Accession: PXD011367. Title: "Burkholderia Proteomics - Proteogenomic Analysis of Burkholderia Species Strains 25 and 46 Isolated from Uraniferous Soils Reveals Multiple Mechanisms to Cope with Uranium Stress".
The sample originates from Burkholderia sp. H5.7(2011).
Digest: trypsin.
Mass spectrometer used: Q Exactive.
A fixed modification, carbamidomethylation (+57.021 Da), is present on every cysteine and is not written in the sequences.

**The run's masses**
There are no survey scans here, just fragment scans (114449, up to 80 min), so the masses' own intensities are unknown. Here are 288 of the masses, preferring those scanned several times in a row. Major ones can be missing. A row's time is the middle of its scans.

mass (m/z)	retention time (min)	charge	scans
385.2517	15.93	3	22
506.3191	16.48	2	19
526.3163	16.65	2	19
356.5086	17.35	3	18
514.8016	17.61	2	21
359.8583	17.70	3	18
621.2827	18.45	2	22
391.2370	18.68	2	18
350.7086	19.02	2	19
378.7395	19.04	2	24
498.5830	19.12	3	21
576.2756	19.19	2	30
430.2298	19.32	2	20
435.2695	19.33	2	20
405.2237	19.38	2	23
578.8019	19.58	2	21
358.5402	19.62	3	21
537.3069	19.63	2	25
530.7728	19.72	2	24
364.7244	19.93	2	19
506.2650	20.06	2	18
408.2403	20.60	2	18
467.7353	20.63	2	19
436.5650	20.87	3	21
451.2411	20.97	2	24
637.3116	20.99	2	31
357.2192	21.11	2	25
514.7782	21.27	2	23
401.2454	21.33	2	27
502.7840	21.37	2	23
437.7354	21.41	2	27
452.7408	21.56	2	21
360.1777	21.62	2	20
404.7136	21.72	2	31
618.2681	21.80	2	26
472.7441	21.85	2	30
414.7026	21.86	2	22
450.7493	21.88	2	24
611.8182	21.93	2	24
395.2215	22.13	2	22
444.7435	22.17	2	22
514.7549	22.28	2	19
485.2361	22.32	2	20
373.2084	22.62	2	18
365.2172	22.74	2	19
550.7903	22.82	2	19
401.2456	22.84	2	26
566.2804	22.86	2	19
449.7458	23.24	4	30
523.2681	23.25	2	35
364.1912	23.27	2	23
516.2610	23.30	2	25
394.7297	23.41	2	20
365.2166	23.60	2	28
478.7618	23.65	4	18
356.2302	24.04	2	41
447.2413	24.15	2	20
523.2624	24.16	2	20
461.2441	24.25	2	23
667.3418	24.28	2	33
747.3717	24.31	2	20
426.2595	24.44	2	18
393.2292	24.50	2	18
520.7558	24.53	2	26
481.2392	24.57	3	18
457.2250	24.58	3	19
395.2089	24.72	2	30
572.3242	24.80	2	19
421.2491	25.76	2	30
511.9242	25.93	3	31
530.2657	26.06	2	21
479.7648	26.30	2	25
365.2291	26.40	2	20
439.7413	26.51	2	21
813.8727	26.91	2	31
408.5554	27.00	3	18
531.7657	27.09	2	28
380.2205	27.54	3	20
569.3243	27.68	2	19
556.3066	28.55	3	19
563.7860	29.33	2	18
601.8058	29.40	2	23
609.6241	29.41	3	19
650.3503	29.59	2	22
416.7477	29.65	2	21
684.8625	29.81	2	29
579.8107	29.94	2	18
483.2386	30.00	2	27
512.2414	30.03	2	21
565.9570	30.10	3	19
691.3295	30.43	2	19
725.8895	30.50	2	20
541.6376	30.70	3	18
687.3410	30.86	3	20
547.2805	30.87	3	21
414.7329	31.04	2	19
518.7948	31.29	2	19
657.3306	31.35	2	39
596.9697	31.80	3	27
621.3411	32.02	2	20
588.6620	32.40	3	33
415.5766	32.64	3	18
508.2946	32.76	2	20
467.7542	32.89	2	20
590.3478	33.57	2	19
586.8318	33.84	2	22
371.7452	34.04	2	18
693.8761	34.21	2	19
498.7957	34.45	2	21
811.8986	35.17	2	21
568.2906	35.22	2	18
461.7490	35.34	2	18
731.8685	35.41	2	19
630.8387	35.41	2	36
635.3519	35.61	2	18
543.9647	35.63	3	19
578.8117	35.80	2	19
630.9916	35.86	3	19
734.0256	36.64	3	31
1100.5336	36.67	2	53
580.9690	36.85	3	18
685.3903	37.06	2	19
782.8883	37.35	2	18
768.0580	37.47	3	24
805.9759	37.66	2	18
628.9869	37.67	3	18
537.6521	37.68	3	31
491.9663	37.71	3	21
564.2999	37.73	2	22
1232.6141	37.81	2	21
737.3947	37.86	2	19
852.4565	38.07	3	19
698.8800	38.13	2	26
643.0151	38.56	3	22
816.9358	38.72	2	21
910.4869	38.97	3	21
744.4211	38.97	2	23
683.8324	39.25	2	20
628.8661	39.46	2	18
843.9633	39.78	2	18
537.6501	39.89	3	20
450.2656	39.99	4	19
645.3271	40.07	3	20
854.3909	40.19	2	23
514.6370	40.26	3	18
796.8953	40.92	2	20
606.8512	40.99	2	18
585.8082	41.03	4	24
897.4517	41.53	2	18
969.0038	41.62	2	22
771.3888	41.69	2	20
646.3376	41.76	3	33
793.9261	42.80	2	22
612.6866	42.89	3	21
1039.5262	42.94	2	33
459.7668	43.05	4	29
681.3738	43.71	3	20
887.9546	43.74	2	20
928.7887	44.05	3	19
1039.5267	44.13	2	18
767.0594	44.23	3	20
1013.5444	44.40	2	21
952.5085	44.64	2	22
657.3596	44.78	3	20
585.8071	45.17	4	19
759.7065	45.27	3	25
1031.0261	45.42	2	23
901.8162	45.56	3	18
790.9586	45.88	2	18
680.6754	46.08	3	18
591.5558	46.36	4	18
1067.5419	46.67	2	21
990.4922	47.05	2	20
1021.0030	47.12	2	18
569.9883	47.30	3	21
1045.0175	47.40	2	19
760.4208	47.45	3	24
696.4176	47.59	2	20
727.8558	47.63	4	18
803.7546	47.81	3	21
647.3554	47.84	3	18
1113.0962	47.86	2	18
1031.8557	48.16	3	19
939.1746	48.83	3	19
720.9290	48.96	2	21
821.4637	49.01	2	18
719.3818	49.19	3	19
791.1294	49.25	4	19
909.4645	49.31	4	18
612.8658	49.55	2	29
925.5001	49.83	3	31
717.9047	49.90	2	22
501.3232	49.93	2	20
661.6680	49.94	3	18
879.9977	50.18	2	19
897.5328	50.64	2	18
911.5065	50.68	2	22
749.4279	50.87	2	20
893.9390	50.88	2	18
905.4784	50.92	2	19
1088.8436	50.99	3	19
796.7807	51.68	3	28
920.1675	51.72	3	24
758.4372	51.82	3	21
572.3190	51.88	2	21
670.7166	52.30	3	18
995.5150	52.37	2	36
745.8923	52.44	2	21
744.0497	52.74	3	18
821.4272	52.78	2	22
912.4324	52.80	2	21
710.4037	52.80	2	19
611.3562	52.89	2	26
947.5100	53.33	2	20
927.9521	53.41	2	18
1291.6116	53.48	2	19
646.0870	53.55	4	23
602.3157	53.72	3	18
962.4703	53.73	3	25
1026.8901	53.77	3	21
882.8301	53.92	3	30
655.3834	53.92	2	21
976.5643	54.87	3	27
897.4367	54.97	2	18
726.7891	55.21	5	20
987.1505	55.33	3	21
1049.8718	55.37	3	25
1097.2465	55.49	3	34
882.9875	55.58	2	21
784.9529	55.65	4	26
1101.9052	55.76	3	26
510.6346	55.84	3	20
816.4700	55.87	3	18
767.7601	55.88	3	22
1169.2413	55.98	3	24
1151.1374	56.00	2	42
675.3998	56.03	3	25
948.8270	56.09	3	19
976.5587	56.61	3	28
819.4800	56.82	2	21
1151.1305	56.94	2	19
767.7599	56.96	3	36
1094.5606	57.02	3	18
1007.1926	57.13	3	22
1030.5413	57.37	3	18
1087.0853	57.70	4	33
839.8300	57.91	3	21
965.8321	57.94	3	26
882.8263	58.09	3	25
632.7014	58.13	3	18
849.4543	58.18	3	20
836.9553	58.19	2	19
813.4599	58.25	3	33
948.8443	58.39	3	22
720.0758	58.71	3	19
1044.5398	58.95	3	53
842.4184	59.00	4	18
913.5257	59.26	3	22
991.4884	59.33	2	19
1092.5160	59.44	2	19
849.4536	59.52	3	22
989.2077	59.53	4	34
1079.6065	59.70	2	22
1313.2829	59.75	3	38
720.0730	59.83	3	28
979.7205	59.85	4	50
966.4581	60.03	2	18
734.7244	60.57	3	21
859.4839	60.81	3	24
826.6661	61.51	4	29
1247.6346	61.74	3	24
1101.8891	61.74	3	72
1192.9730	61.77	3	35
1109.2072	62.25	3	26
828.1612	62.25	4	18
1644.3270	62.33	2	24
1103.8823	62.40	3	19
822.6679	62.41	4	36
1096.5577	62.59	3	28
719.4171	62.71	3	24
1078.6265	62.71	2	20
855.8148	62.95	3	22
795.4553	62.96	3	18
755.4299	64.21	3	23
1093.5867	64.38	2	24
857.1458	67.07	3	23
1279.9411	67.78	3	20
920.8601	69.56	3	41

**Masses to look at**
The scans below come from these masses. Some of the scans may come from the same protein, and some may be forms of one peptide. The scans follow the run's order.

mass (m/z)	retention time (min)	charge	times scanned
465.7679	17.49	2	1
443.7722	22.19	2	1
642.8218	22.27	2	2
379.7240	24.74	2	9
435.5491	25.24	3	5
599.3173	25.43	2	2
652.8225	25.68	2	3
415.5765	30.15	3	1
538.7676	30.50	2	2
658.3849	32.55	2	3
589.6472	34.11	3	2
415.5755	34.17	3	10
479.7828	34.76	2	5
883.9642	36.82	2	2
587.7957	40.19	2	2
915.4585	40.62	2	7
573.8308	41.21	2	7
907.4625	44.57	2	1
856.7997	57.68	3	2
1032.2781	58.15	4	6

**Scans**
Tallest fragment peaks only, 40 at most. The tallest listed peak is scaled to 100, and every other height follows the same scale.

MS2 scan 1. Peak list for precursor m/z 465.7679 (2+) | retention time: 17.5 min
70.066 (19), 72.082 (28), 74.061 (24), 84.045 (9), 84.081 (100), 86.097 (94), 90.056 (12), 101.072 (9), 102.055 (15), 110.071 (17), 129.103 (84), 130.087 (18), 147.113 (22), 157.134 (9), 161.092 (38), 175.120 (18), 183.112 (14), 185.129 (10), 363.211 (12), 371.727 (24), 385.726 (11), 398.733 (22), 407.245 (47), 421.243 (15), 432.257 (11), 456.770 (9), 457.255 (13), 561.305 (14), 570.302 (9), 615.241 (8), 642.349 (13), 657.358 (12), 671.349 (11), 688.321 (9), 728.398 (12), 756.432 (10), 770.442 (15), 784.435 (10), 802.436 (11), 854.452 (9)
Fragment annotation: 90.056 [y1 +A], 161.092 [y2 +A], 802.436 [y8], 657.358 [b6], 770.442 [b7 +L], 385.726 [b7 2+], 421.243 [b8 2+ +A], 642.349 [y6-H2O], 183.112 [b2-NH3], 457.255 [p-NH3 2+], 84.045 [E-H2O immonium], 84.081 [K-NH3 immonium], 86.097 [L/I immonium], 102.055 [E immonium]
Putative peptide: KAAKEELAA 99%
From: Glutamate synthase [NADPH] large chain (WL73_08380, A0A107E9S3, Burkholderia ubonensis)

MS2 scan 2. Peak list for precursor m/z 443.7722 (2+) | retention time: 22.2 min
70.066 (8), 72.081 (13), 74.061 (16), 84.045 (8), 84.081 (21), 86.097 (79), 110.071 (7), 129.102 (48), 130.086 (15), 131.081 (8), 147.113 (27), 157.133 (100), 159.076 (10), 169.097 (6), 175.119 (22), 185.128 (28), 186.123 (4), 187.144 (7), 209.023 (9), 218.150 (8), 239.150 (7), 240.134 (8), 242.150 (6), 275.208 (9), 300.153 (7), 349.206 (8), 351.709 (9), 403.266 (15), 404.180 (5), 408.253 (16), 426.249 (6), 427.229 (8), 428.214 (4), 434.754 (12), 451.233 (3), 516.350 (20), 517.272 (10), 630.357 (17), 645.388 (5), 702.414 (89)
Fragment annotation: 147.113 [y1 +K], 275.208 [y2 +K], 403.266 [y4 +GA], 516.350 [y5 +I], 645.388 [y6 +E], 702.414 [y7 +G], 351.709 [y7 2+], 408.253 [y8 2+ +L], 185.128 [b2 +AL], 242.150 [b3 +G], 129.102 [y1-H2O], 130.086 [y1-NH3], 157.133 [a2], 300.153 [internal LGE], 84.045 [E-H2O immonium], 84.081 [K-NH3 immonium], 86.097 [L/I immonium]
Putative peptide: ALGEIGAKK 99%
From: Glutamate synthase [NADPH] large chain (WL73_08380, A0A107E9S3, Burkholderia ubonensis)

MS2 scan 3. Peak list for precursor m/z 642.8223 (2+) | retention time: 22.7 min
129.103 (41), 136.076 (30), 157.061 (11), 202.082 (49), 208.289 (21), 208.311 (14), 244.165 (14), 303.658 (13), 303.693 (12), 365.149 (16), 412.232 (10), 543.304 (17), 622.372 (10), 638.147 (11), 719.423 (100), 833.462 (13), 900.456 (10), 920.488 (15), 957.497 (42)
Fragment annotation: 412.232 [y4], 622.372 [y6 +PI], 719.423 [y7 +P], 833.462 [y8 +N], 920.488 [y9 +S], 202.082 [b2 +SN], 365.149 [b3 +Y], 129.103 [y1-H2O], 136.076 [Y immonium]
Putative peptide: SNYSNPPIHGAK 99%
From: Aminotransferase (WK53_17615, A0AAW3N6J9, Burkholderia ubonensis)

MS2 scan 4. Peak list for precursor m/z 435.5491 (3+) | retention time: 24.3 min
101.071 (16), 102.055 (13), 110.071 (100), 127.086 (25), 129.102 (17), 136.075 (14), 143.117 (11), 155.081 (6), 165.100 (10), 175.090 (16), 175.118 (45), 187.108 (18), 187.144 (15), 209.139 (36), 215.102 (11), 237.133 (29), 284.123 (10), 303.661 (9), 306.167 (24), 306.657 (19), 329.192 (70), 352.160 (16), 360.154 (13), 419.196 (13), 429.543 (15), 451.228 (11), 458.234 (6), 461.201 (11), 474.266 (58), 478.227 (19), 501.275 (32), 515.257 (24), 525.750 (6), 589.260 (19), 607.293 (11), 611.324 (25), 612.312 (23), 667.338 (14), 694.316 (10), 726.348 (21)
Fragment annotation: 175.118 [y1 +R], 474.266 [y4 +GLE], 611.324 [y5 +H], 306.167 [y5 2+], 726.348 [y6 +D], 237.133 [b2 +HV], 352.160 [b3 +D], 451.228 [b4 +V], 694.316 [b6 +QD], 419.196 [y7-NH3 2+], 525.750 [y9-H2O 2+], 209.139 [a2], 429.543 [p-H2O 3+], 187.108 [internal VD-CO], 215.102 [internal VD], 101.071 [Q immonium], 102.055 [E immonium], 110.071 [H immonium]
Putative peptide: HVDVQDHGLER 99%
From: Glutamate synthase [NADPH] large chain (WL73_08380, A0A107E9S3, Burkholderia ubonensis)

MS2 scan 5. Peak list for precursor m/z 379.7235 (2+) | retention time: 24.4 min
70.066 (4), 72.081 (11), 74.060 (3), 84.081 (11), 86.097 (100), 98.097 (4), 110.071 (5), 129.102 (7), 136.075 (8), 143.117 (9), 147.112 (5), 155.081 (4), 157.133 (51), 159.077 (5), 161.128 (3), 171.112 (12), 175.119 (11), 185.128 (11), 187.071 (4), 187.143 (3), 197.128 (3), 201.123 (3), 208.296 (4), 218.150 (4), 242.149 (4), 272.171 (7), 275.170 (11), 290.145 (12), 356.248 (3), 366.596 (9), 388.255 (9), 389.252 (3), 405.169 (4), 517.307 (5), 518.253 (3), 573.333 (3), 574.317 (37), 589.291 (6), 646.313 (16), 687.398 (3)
Relative to scan 2, the neutral mass is about 128.10 Da lighter. Recurring here: that scan's b2, b3 and y1. Moved by the same mass: that scan's y4 to 275.170 (y3 here), y5 to 388.255 (y4 here), y7 to 574.317 (y6 here).
Fragment annotation: 147.112 [y1 +K], 218.150 [y2 +A], 275.170 [y3 +G], 388.255 [y4 +I], 574.317 [y6 +GE], 687.398 [y7 +L], 185.128 [b2 +AL], 242.149 [b3 +G], 129.102 [y1-H2O], 201.123 [y2-NH3], 157.133 [a2], 143.117 [internal LG-CO], 159.077 [internal GE-CO], 171.112 [internal LG], 187.071 [internal GE], 84.081 [K-NH3 immonium], 86.097 [L/I immonium]
Putative peptide: ALGEIGAK 95%
From: Glutamate synthase [NADPH] large chain (WL73_08380, A0A107E9S3, Burkholderia ubonensis)

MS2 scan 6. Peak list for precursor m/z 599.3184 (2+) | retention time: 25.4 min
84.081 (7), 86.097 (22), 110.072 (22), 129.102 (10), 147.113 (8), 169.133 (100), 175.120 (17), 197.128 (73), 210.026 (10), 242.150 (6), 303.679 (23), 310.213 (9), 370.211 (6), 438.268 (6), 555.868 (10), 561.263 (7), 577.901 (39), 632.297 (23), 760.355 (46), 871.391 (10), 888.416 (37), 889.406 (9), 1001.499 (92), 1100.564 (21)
Fragment annotation: 175.120 [y1 +R], 561.263 [y4 +EQE], 632.297 [y5 +A], 760.355 [y6 +Q], 888.416 [y7 +Q], 1001.499 [y8 +L], 1100.564 [y9 +V], 197.128 [b2 +PV], 310.213 [b3 +L], 438.268 [b4 +Q], 871.391 [y7-NH3], 169.133 [a2], 242.150 [internal LQ], 370.211 [internal LQQ], 86.097 [L/I immonium]
Putative peptide: PVLQQAEQER 99%
From: Glutamate synthase [NADPH] large chain (WL73_08380, A0A107E9S3, Burkholderia ubonensis)

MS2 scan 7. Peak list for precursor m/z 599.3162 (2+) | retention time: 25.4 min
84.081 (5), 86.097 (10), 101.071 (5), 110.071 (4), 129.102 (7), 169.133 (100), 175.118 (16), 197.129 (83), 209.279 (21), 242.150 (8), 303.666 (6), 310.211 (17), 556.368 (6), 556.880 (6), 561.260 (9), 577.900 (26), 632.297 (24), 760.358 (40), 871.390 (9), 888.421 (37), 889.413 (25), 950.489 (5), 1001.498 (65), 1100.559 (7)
Same precursor as scan 6 and at about the same time. Shared peaks include that scan's b3, y1, y4, y5, y6, y7, y8 and y9.
Fragment annotation: 175.118 [y1 +R], 561.260 [y4 +EQE], 632.297 [y5 +A], 760.358 [y6 +Q], 888.421 [y7 +Q], 1001.498 [y8 +L], 1100.559 [y9 +V], 197.129 [b2 +PV], 310.211 [b3 +L], 871.390 [y7-NH3], 169.133 [a2], 242.150 [internal LQ], 86.097 [L/I immonium], 101.071 [Q immonium]
Putative peptide: PVLQQAEQER 99%
From: Glutamate synthase [NADPH] large chain (WL73_08380, A0A107E9S3, Burkholderia ubonensis)

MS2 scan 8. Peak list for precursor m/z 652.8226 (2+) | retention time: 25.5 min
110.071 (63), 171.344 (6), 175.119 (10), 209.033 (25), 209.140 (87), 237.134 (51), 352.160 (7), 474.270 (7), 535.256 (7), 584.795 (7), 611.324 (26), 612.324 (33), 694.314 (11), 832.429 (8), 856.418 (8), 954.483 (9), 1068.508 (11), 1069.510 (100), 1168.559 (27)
The same neutral mass as scan 4, at another charge. Recurring here: scan 4's b2, b3, b6, y1, y4 and y5.
Fragment annotation: 175.119 [y1 +R], 474.270 [y4 +GLE], 611.324 [y5 +H], 1068.508 [y9], 237.134 [b2 +HV], 352.160 [b3 +D], 694.314 [b6 +VQD], 209.140 [a2], 110.071 [H immonium]
Putative peptide: HVDVQDHGLER 99%
From: Glutamate synthase [NADPH] large chain (WL73_08380, A0A107E9S3, Burkholderia ubonensis)

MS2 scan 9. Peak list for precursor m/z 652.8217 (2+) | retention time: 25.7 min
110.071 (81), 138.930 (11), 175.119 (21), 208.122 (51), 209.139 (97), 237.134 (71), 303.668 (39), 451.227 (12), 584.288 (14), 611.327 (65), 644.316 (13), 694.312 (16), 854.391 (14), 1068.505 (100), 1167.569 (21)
The same precursor as scan 8 and at about the same time. Recurring here: scan 8's b2, b6, y1, y5 and y9.
Fragment annotation: 175.119 [y1 +R], 611.327 [y5], 1068.505 [y9], 1167.569 [y10 +V], 584.288 [y10 2+], 237.134 [b2 +HV], 451.227 [b4 +DV], 694.312 [b6 +QD], 209.139 [a2], 110.071 [H immonium]
Putative peptide: HVDVQDHGLER 99%
From: Glutamate synthase [NADPH] large chain (WL73_08380, A0A107E9S3, Burkholderia ubonensis)

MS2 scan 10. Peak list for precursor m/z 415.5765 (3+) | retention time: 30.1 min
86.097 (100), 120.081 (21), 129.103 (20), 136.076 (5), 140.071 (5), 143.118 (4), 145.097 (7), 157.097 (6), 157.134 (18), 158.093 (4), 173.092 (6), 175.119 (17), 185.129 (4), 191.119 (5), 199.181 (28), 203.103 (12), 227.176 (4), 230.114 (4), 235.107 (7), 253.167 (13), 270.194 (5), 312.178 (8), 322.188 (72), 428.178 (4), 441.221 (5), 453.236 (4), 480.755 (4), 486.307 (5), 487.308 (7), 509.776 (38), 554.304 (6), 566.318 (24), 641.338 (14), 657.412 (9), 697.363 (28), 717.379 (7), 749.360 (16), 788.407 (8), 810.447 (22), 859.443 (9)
Fragment annotation: 175.119 [y1 +R], 322.188 [y2 +F], 749.360 [y6], 453.236 [y7 2+ +R], 509.776 [y8 2+ +I], 566.318 [y9 2+ +I], 227.176 [b2 +II], 158.093 [y1-NH3], 199.181 [a2], 270.194 [internal IR], 428.178 [internal PTND], 86.097 [L/I immonium], 120.081 [F immonium]
Putative peptide: IIIRPTNDFR 99%
From: Glutamate synthase [NADPH] large chain (WL73_08380, A0A107E9S3, Burkholderia ubonensis)

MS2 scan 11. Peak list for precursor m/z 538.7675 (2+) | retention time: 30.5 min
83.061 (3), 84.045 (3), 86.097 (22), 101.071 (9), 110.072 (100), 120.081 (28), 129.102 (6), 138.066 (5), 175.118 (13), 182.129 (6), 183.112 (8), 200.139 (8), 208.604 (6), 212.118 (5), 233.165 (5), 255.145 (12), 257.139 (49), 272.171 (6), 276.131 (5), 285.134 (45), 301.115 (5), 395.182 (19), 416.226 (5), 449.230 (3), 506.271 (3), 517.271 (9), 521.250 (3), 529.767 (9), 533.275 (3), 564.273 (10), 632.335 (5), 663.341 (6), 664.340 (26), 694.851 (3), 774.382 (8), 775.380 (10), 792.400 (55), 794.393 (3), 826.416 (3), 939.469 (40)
Fragment annotation: 175.118 [y1 +R], 272.171 [y2 +P], 416.226 [y4 +GS], 517.271 [y5 +T], 664.340 [y6 +F], 792.400 [y7 +Q], 939.469 [y8 +F], 285.134 [b2 +HF], 255.145 [y2-NH3], 774.382 [y7-H2O], 775.380 [y7-NH3], 395.182 [b3-H2O], 257.139 [a2], 529.767 [p-H2O 2+], 276.131 [internal FQ], 84.045 [Q-NH3 immonium], 101.071 [Q immonium], 110.072 [H immonium], 120.081 [F immonium]
Putative peptide: HFQFTGSPR 99%
From: Glutamate synthase [NADPH] large chain (WL73_08380, A0A107E9S3, Burkholderia ubonensis)

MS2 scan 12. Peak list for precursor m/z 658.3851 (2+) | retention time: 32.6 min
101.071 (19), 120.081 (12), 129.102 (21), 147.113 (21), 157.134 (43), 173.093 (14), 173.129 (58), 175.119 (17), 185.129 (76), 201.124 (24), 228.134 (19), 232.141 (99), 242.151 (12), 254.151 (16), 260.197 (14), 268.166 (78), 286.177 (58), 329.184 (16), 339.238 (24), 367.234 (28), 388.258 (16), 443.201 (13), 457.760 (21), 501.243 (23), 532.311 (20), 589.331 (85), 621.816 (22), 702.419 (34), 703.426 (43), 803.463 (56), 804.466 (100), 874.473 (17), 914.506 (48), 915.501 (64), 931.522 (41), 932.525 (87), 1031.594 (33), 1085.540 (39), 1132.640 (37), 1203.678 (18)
Fragment annotation: 147.113 [y1 +K], 260.197 [y2 +L], 388.258 [y4 +GA], 532.311 [y6 +GS], 589.331 [y7 +G], 702.419 [y8 +L], 803.463 [y9 +T], 931.522 [y10 +Q], 185.129 [b2 +IA], 286.177 [b3 +T], 129.102 [y1-H2O], 268.166 [b3-H2O], 367.234 [b4-H2O], 157.134 [a2], 173.093 [internal AT], 173.129 [internal TV-CO], 201.124 [internal TV], 228.134 [internal VQ], 242.151 [internal GAL], 329.184 [internal TVQ], 101.071 [Q immonium]
Putative peptide: IATVQTLGGSGALK 99%
From: Aminotransferase (WK53_17615, A0AAW3N6J9, Burkholderia ubonensis)

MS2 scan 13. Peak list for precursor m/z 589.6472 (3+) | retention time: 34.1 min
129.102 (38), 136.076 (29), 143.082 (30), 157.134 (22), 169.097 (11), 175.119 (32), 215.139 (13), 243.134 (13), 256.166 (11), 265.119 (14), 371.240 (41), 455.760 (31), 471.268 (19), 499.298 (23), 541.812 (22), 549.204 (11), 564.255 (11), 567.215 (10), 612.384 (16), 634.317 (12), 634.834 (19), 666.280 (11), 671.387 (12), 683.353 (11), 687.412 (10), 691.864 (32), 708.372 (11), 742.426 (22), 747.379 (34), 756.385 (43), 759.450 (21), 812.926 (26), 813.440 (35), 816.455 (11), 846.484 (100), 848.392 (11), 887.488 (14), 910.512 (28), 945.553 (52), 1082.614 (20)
Fragment annotation: 175.119 [y1 +R], 371.240 [y3 +PV], 499.298 [y4 +Q], 612.384 [y5 +I], 759.450 [y6 +F], 846.484 [y7 +S], 945.553 [y8 +V], 1082.614 [y9 +H], 541.812 [y9 2+], 691.864 [y12 2+ +NGE], 756.385 [y13 2+ +E], 812.926 [y14 2+ +I], 143.082 [b2 +AA], 256.166 [b3 +I], 747.379 [b14 2+], 742.426 [y6-NH3], 683.353 [y12-NH3 2+], 215.139 [internal IE-CO], 243.134 [internal IE]
Putative peptide: AAIENGEHVSFIQPVR 99%
From: Glutamate synthase [NADPH] large chain (WL73_08380, A0A107E9S3, Burkholderia ubonensis)

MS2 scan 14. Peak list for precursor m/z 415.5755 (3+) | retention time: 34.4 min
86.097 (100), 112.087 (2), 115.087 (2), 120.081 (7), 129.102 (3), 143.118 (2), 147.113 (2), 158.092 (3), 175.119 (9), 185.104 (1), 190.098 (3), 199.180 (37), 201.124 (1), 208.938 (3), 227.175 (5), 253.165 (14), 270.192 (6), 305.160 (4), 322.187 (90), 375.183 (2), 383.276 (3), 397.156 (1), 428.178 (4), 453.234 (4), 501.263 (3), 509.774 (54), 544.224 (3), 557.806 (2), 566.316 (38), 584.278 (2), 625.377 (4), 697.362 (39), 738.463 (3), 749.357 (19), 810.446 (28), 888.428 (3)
Same precursor as scan 10, but 4 min later. Recurring here: that scan's b2, y1, y2, y6, y7 2+, y8 2+ and y9 2+.
Fragment annotation: 175.119 [y1 +R], 322.187 [y2 +F], 749.357 [y6], 375.183 [y6 2+], 453.234 [y7 2+ +R], 509.774 [y8 2+ +I], 566.316 [y9 2+ +I], 227.175 [b2 +II], 158.092 [y1-NH3], 305.160 [y2-NH3], 888.428 [y7-NH3], 501.263 [y8-NH3 2+], 557.806 [y9-NH3 2+], 199.180 [a2], 270.192 [internal IR], 383.276 [internal IIR], 428.178 [internal PTND], 86.097 [L/I immonium], 112.087 [R-NH3 immonium], 120.081 [F immonium]
Putative peptide: IIIRPTNDFR 99%
From: Glutamate synthase [NADPH] large chain (WL73_08380, A0A107E9S3, Burkholderia ubonensis)

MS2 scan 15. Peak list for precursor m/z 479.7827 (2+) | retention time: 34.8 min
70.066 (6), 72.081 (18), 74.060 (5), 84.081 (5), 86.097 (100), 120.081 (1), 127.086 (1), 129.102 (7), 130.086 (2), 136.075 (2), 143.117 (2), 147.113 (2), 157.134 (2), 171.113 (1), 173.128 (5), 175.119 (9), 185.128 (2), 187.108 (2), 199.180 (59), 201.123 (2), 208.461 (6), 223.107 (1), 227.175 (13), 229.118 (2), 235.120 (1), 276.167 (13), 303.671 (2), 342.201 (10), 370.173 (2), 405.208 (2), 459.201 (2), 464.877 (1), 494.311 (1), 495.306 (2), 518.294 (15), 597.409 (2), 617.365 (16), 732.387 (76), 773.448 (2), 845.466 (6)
Fragment annotation: 175.119 [y1 +R], 276.167 [y2 +T], 405.208 [y3 +E], 518.294 [y4 +I], 617.365 [y5 +V], 732.387 [y6 +D], 845.466 [y7 +I], 227.175 [b2 +LI], 342.201 [b3 +D], 199.180 [a2], 201.123 [internal ID-CO], 229.118 [internal ID], 72.081 [V immonium], 74.060 [T immonium], 86.097 [L/I immonium]
Putative peptide: LIDVIETR 99%
From: Aminotransferase (WK53_17615, A0AAW3N6J9, Burkholderia ubonensis)

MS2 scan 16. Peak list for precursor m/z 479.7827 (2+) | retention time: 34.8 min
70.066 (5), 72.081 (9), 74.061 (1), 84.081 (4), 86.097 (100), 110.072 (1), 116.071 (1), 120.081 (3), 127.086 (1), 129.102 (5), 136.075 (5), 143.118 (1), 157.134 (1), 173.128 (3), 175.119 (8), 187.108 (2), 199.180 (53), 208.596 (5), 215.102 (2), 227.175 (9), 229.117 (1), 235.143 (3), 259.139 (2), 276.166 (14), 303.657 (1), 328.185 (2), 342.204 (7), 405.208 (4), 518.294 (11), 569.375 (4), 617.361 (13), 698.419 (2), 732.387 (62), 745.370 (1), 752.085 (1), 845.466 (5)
Same precursor as scan 15 and at about the same time. The peaks in common include scan 15's b3, y1, y2, y3, y4, y5, y6 and y7.
Fragment annotation: 175.119 [y1 +R], 276.166 [y2 +T], 405.208 [y3 +E], 518.294 [y4 +I], 617.361 [y5 +V], 732.387 [y6 +D], 845.466 [y7 +I], 227.175 [b2 +LI], 342.204 [b3 +D], 259.139 [y2-NH3], 199.180 [a2], 187.108 [internal DV-CO], 215.102 [internal DV], 229.117 [internal ID], 328.185 [internal IDV], 72.081 [V immonium], 74.061 [T immonium], 86.097 [L/I immonium]
Putative peptide: LIDVIETR 99%
From: Aminotransferase (WK53_17615, A0AAW3N6J9, Burkholderia ubonensis)

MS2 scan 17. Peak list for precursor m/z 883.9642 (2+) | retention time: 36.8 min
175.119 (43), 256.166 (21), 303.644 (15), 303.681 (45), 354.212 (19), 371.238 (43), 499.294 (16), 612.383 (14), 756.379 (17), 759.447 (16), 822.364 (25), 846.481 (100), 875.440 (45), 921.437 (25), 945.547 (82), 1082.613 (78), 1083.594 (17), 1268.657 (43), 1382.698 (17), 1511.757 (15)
The same neutral mass as scan 13, in a different charge state, but 3 min later. Recurring here: scan 13's y3, y4, y5, y6, y7, y8, y9 and y13 2+.
Fragment annotation: 175.119 [y1 +R], 371.238 [y3 +PV], 499.294 [y4 +Q], 612.383 [y5 +I], 759.447 [y6 +F], 846.481 [y7 +S], 945.547 [y8 +V], 1082.613 [y9 +H], 1268.657 [y11 +GE], 1382.698 [y12 +N], 1511.757 [y13 +E], 756.379 [y13 2+], 256.166 [b3 +AAI], 822.364 [b8], 921.437 [b9 +V], 354.212 [y3-NH3], 875.440 [p-NH3 2+]
Putative peptide: AAIENGEHVSFIQPVR 99%
From: Glutamate synthase [NADPH] large chain (WL73_08380, A0A107E9S3, Burkholderia ubonensis)

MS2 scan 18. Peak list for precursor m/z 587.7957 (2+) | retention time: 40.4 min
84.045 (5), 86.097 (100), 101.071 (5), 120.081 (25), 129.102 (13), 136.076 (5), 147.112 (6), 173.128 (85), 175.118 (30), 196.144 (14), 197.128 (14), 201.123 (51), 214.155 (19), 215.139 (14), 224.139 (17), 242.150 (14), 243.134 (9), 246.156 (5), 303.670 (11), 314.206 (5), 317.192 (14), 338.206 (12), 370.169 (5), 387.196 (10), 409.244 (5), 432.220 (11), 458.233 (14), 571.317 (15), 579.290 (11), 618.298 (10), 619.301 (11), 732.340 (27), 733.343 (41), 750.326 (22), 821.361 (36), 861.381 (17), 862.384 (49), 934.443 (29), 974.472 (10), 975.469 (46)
Fragment annotation: 175.118 [y1 +R], 246.156 [y2 +A], 317.192 [y3 +A], 432.220 [y4 +D], 618.298 [y5 +W], 732.340 [y6 +N], 861.381 [y7 +E], 974.472 [y8 +L], 201.123 [b2 +SL], 314.206 [b3 +L], 173.128 [a2], 215.139 [internal LE-CO], 243.134 [internal LE], 84.045 [E-H2O immonium], 86.097 [L/I immonium]
Putative peptide: SLLENWDAAR 99%
From: Glutamate synthase [NADPH] large chain (WL73_08380, A0A107E9S3, Burkholderia ubonensis)

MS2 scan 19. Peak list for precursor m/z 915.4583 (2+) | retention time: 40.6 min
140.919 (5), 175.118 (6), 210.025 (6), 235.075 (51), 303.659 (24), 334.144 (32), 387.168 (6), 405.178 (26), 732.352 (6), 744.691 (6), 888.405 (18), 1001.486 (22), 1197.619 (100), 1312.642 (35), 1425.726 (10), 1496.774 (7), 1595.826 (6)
Compared with scan 6, this peptide measures about 632.28 Da heavier. The peaks in common include scan 6's y1, y7 and y8.
Fragment annotation: 175.118 [y1 +R], 888.405 [y7], 1001.486 [y8 +L], 1197.619 [y10 +PV], 1312.642 [y11 +D], 1425.726 [y12 +L], 1496.774 [y13 +A], 1595.826 [y14 +V], 235.075 [b2 +SM(ox)], 334.144 [b3 +V], 405.178 [b4 +A], 387.168 [b4-H2O]
Putative peptide: SM(ox)VALDPVLQQAEQER 99%
From: Glutamate synthase [NADPH] large chain (WL73_08380, A0A107E9S3, Burkholderia ubonensis)

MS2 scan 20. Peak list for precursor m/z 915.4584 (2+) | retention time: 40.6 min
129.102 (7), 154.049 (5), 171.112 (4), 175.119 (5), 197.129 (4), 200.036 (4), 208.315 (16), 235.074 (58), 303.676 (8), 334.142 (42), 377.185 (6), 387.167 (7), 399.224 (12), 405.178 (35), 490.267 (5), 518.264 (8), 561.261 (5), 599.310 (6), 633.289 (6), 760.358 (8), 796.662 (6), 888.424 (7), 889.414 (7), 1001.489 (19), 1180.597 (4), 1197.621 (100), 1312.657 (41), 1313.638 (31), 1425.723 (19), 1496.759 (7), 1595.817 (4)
Same precursor as scan 19 and at about the same time. The peaks in common include scan 19's y1, y7, y8, y10, y11, y12, y13 and y14.
Fragment annotation: 175.119 [y1 +R], 561.261 [y4 +EQE], 760.358 [y6 +QA], 888.424 [y7 +Q], 1001.489 [y8 +L], 1197.621 [y10 +PV], 599.310 [y10 2+], 1312.657 [y11 +D], 1425.723 [y12 +L], 1496.759 [y13 +A], 1595.817 [y14 +V], 235.074 [b2 +SM(ox)], 334.142 [b3 +V], 405.178 [b4 +A], 518.264 [b5 +L], 633.289 [b6 +D], 387.167 [b4-H2O], 1180.597 [b11-H2O], 377.185 [a4], 490.267 [a5], 171.112 [internal VA], 197.129 [internal PV], 399.224 [internal VALD]
Putative peptide: SM(ox)VALDPVLQQAEQER 99%
From: Glutamate synthase [NADPH] large chain (WL73_08380, A0A107E9S3, Burkholderia ubonensis)

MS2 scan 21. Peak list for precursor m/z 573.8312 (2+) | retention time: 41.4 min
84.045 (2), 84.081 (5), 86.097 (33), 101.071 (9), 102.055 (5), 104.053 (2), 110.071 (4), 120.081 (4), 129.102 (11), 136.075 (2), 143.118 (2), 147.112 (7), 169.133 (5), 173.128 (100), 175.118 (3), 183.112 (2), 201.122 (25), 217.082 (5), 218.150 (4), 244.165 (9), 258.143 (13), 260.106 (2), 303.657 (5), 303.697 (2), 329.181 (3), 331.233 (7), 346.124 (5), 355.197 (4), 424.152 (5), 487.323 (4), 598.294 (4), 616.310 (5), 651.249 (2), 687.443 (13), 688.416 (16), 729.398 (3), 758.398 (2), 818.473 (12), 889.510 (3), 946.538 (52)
Fragment annotation: 147.112 [y1 +K], 218.150 [y2 +A], 331.233 [y3 +I], 487.323 [y5 +GV], 687.443 [y7 +LS], 818.473 [y8 +M], 889.510 [y9 +A], 946.538 [y10 +G], 201.122 [b2 +TV], 258.143 [b3 +G], 329.181 [b4 +A], 129.102 [y1-H2O], 183.112 [b2-H2O], 173.128 [a2], 260.106 [internal GAM], 84.081 [K-NH3 immonium], 86.097 [L/I immonium], 104.053 [M immonium]
Putative peptide: TVGAMLSGVIAK 99%
From: Glutamate synthase [NADPH] large chain (WL73_08380, A0A107E9S3, Burkholderia ubonensis)

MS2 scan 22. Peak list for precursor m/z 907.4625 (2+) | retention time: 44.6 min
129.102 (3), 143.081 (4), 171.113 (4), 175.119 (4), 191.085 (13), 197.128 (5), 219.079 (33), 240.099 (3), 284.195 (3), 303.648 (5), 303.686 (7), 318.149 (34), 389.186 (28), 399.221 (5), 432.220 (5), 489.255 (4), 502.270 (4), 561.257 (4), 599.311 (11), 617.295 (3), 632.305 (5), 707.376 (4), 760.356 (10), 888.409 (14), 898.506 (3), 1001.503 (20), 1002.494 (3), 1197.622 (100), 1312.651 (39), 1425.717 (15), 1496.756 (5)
Against scan 19, this peptide measures about 15.99 Da lighter. Recurring here: that scan's y1, y7, y8, y10, y11, y12 and y13. Moved by the same mass: that scan's b2 to 219.079, b3 to 318.149, b4 to 389.186.
Fragment annotation: 175.119 [y1 +R], 432.220 [y3 +QE], 561.257 [y4 +E], 632.305 [y5 +A], 760.356 [y6 +Q], 888.409 [y7 +Q], 1001.503 [y8 +L], 1197.622 [y10 +PV], 599.311 [y10 2+], 1312.651 [y11 +D], 1425.717 [y12 +L], 1496.756 [y13 +A], 219.079 [b2 +SM], 318.149 [b3 +V], 389.186 [b4 +A], 502.270 [b5 +L], 617.295 [b6 +D], 191.085 [a2], 171.113 [internal VA], 197.128 [internal PV], 284.195 [internal VAL], 399.221 [internal VALD]
Putative peptide: SMVALDPVLQQAEQER 99%
From: Glutamate synthase [NADPH] large chain (WL73_08380, A0A107E9S3, Burkholderia ubonensis)

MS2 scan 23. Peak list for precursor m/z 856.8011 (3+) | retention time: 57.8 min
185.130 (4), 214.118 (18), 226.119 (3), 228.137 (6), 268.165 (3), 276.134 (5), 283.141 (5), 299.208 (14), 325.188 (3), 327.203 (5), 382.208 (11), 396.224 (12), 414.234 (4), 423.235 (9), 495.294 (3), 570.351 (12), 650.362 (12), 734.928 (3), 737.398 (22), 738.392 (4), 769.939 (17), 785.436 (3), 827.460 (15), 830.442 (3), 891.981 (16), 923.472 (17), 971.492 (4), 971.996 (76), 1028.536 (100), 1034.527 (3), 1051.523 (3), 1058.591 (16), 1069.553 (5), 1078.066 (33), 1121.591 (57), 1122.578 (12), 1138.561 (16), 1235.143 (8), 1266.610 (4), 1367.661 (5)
Fragment annotation: 570.351 [y11 2+], 1028.536 [y20 2+], 1078.066 [y21 2+ +V], 1121.591 [y22 2+ +S], 1235.143 [y25 2+ +GGL], 214.118 [b3 +VGG], 327.203 [b4 +L], 414.234 [b5 +S], 1069.553 [y21-NH3 2+], 396.224 [b5-H2O], 495.294 [b6-H2O], 299.208 [a4], 185.130 [internal LA]
Putative peptide: VGGLSVVCEDAAAAERVLGQLAGAVR 60%; alternatively something else 40%
From: Aminotransferase (WK53_17615, A0AAW3N6J9, Burkholderia ubonensis), if the peptide is right

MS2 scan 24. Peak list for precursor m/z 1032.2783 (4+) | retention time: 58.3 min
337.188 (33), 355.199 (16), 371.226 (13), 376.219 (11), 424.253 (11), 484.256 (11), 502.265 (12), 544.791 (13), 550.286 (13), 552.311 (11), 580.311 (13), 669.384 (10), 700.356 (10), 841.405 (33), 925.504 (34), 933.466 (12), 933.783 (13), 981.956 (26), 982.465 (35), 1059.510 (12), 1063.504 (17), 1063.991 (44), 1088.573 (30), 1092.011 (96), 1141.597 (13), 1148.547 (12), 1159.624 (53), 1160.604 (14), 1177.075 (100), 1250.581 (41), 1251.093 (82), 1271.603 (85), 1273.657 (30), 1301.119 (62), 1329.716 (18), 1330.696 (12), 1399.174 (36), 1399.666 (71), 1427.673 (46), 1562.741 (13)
Fragment annotation: none made
Putative peptide: unknown

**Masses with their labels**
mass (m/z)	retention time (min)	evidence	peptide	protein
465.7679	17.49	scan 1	KAAKEELAA	Glutamate synthase [NADPH] large chain (A0A107E9S3)
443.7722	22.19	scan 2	ALGEIGAKK	Glutamate synthase [NADPH] large chain (A0A107E9S3)
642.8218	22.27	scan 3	SNYSNPPIHGAK	Aminotransferase (A0AAW3N6J9)
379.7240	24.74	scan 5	ALGEIGAK	Glutamate synthase [NADPH] large chain (A0A107E9S3)
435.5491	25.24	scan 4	HVDVQDHGLER	Glutamate synthase [NADPH] large chain (A0A107E9S3)
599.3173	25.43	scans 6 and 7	PVLQQAEQER	Glutamate synthase [NADPH] large chain (A0A107E9S3)
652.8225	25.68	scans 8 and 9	HVDVQDHGLER	Glutamate synthase [NADPH] large chain (A0A107E9S3)
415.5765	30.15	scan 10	IIIRPTNDFR	Glutamate synthase [NADPH] large chain (A0A107E9S3)
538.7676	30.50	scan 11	HFQFTGSPR	Glutamate synthase [NADPH] large chain (A0A107E9S3)
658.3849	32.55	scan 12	IATVQTLGGSGALK	Aminotransferase (A0AAW3N6J9)
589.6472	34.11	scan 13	AAIENGEHVSFIQPVR	Glutamate synthase [NADPH] large chain (A0A107E9S3)
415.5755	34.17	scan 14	IIIRPTNDFR	Glutamate synthase [NADPH] large chain (A0A107E9S3)
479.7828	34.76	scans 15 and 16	LIDVIETR	Aminotransferase (A0AAW3N6J9)
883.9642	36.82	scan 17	AAIENGEHVSFIQPVR	Glutamate synthase [NADPH] large chain (A0A107E9S3)
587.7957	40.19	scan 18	SLLENWDAAR	Glutamate synthase [NADPH] large chain (A0A107E9S3)
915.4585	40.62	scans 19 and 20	SM(ox)VALDPVLQQAEQER	Glutamate synthase [NADPH] large chain (A0A107E9S3)
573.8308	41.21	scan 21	TVGAMLSGVIAK	Glutamate synthase [NADPH] large chain (A0A107E9S3)
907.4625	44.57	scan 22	SMVALDPVLQQAEQER	Glutamate synthase [NADPH] large chain (A0A107E9S3)
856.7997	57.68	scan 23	VGGLSVVCEDAAAAERVLGQLAGAVR (uncertain)	Aminotransferase (A0AAW3N6J9), if the peptide is right
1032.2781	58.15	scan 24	unlabelled	-

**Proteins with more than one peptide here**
- Scans 1, 2, 4, 5, 6, 7, 8, 9, 10, 11, 13, 14, 17, 18, 19, 20, 21 and 22: 11 peptides of Glutamate synthase [NADPH] large chain (WL73_08380, A0A107E9S3, Burkholderia ubonensis). These scans cover residues 1269-1279, 1291-1306, 1311-1322, 1375-1384, 1478-1493, 1517-1525, 1528-1537 and 1551-1567 of its 1567 residues.
- Scans 3, 12, 15 and 16: 3 peptides of Aminotransferase (WK53_17615, A0AAW3N6J9, Burkholderia ubonensis). These scans cover residues 95-108, 197-204 and 281-292 of its 400 residues. Scan 23 may belong here too.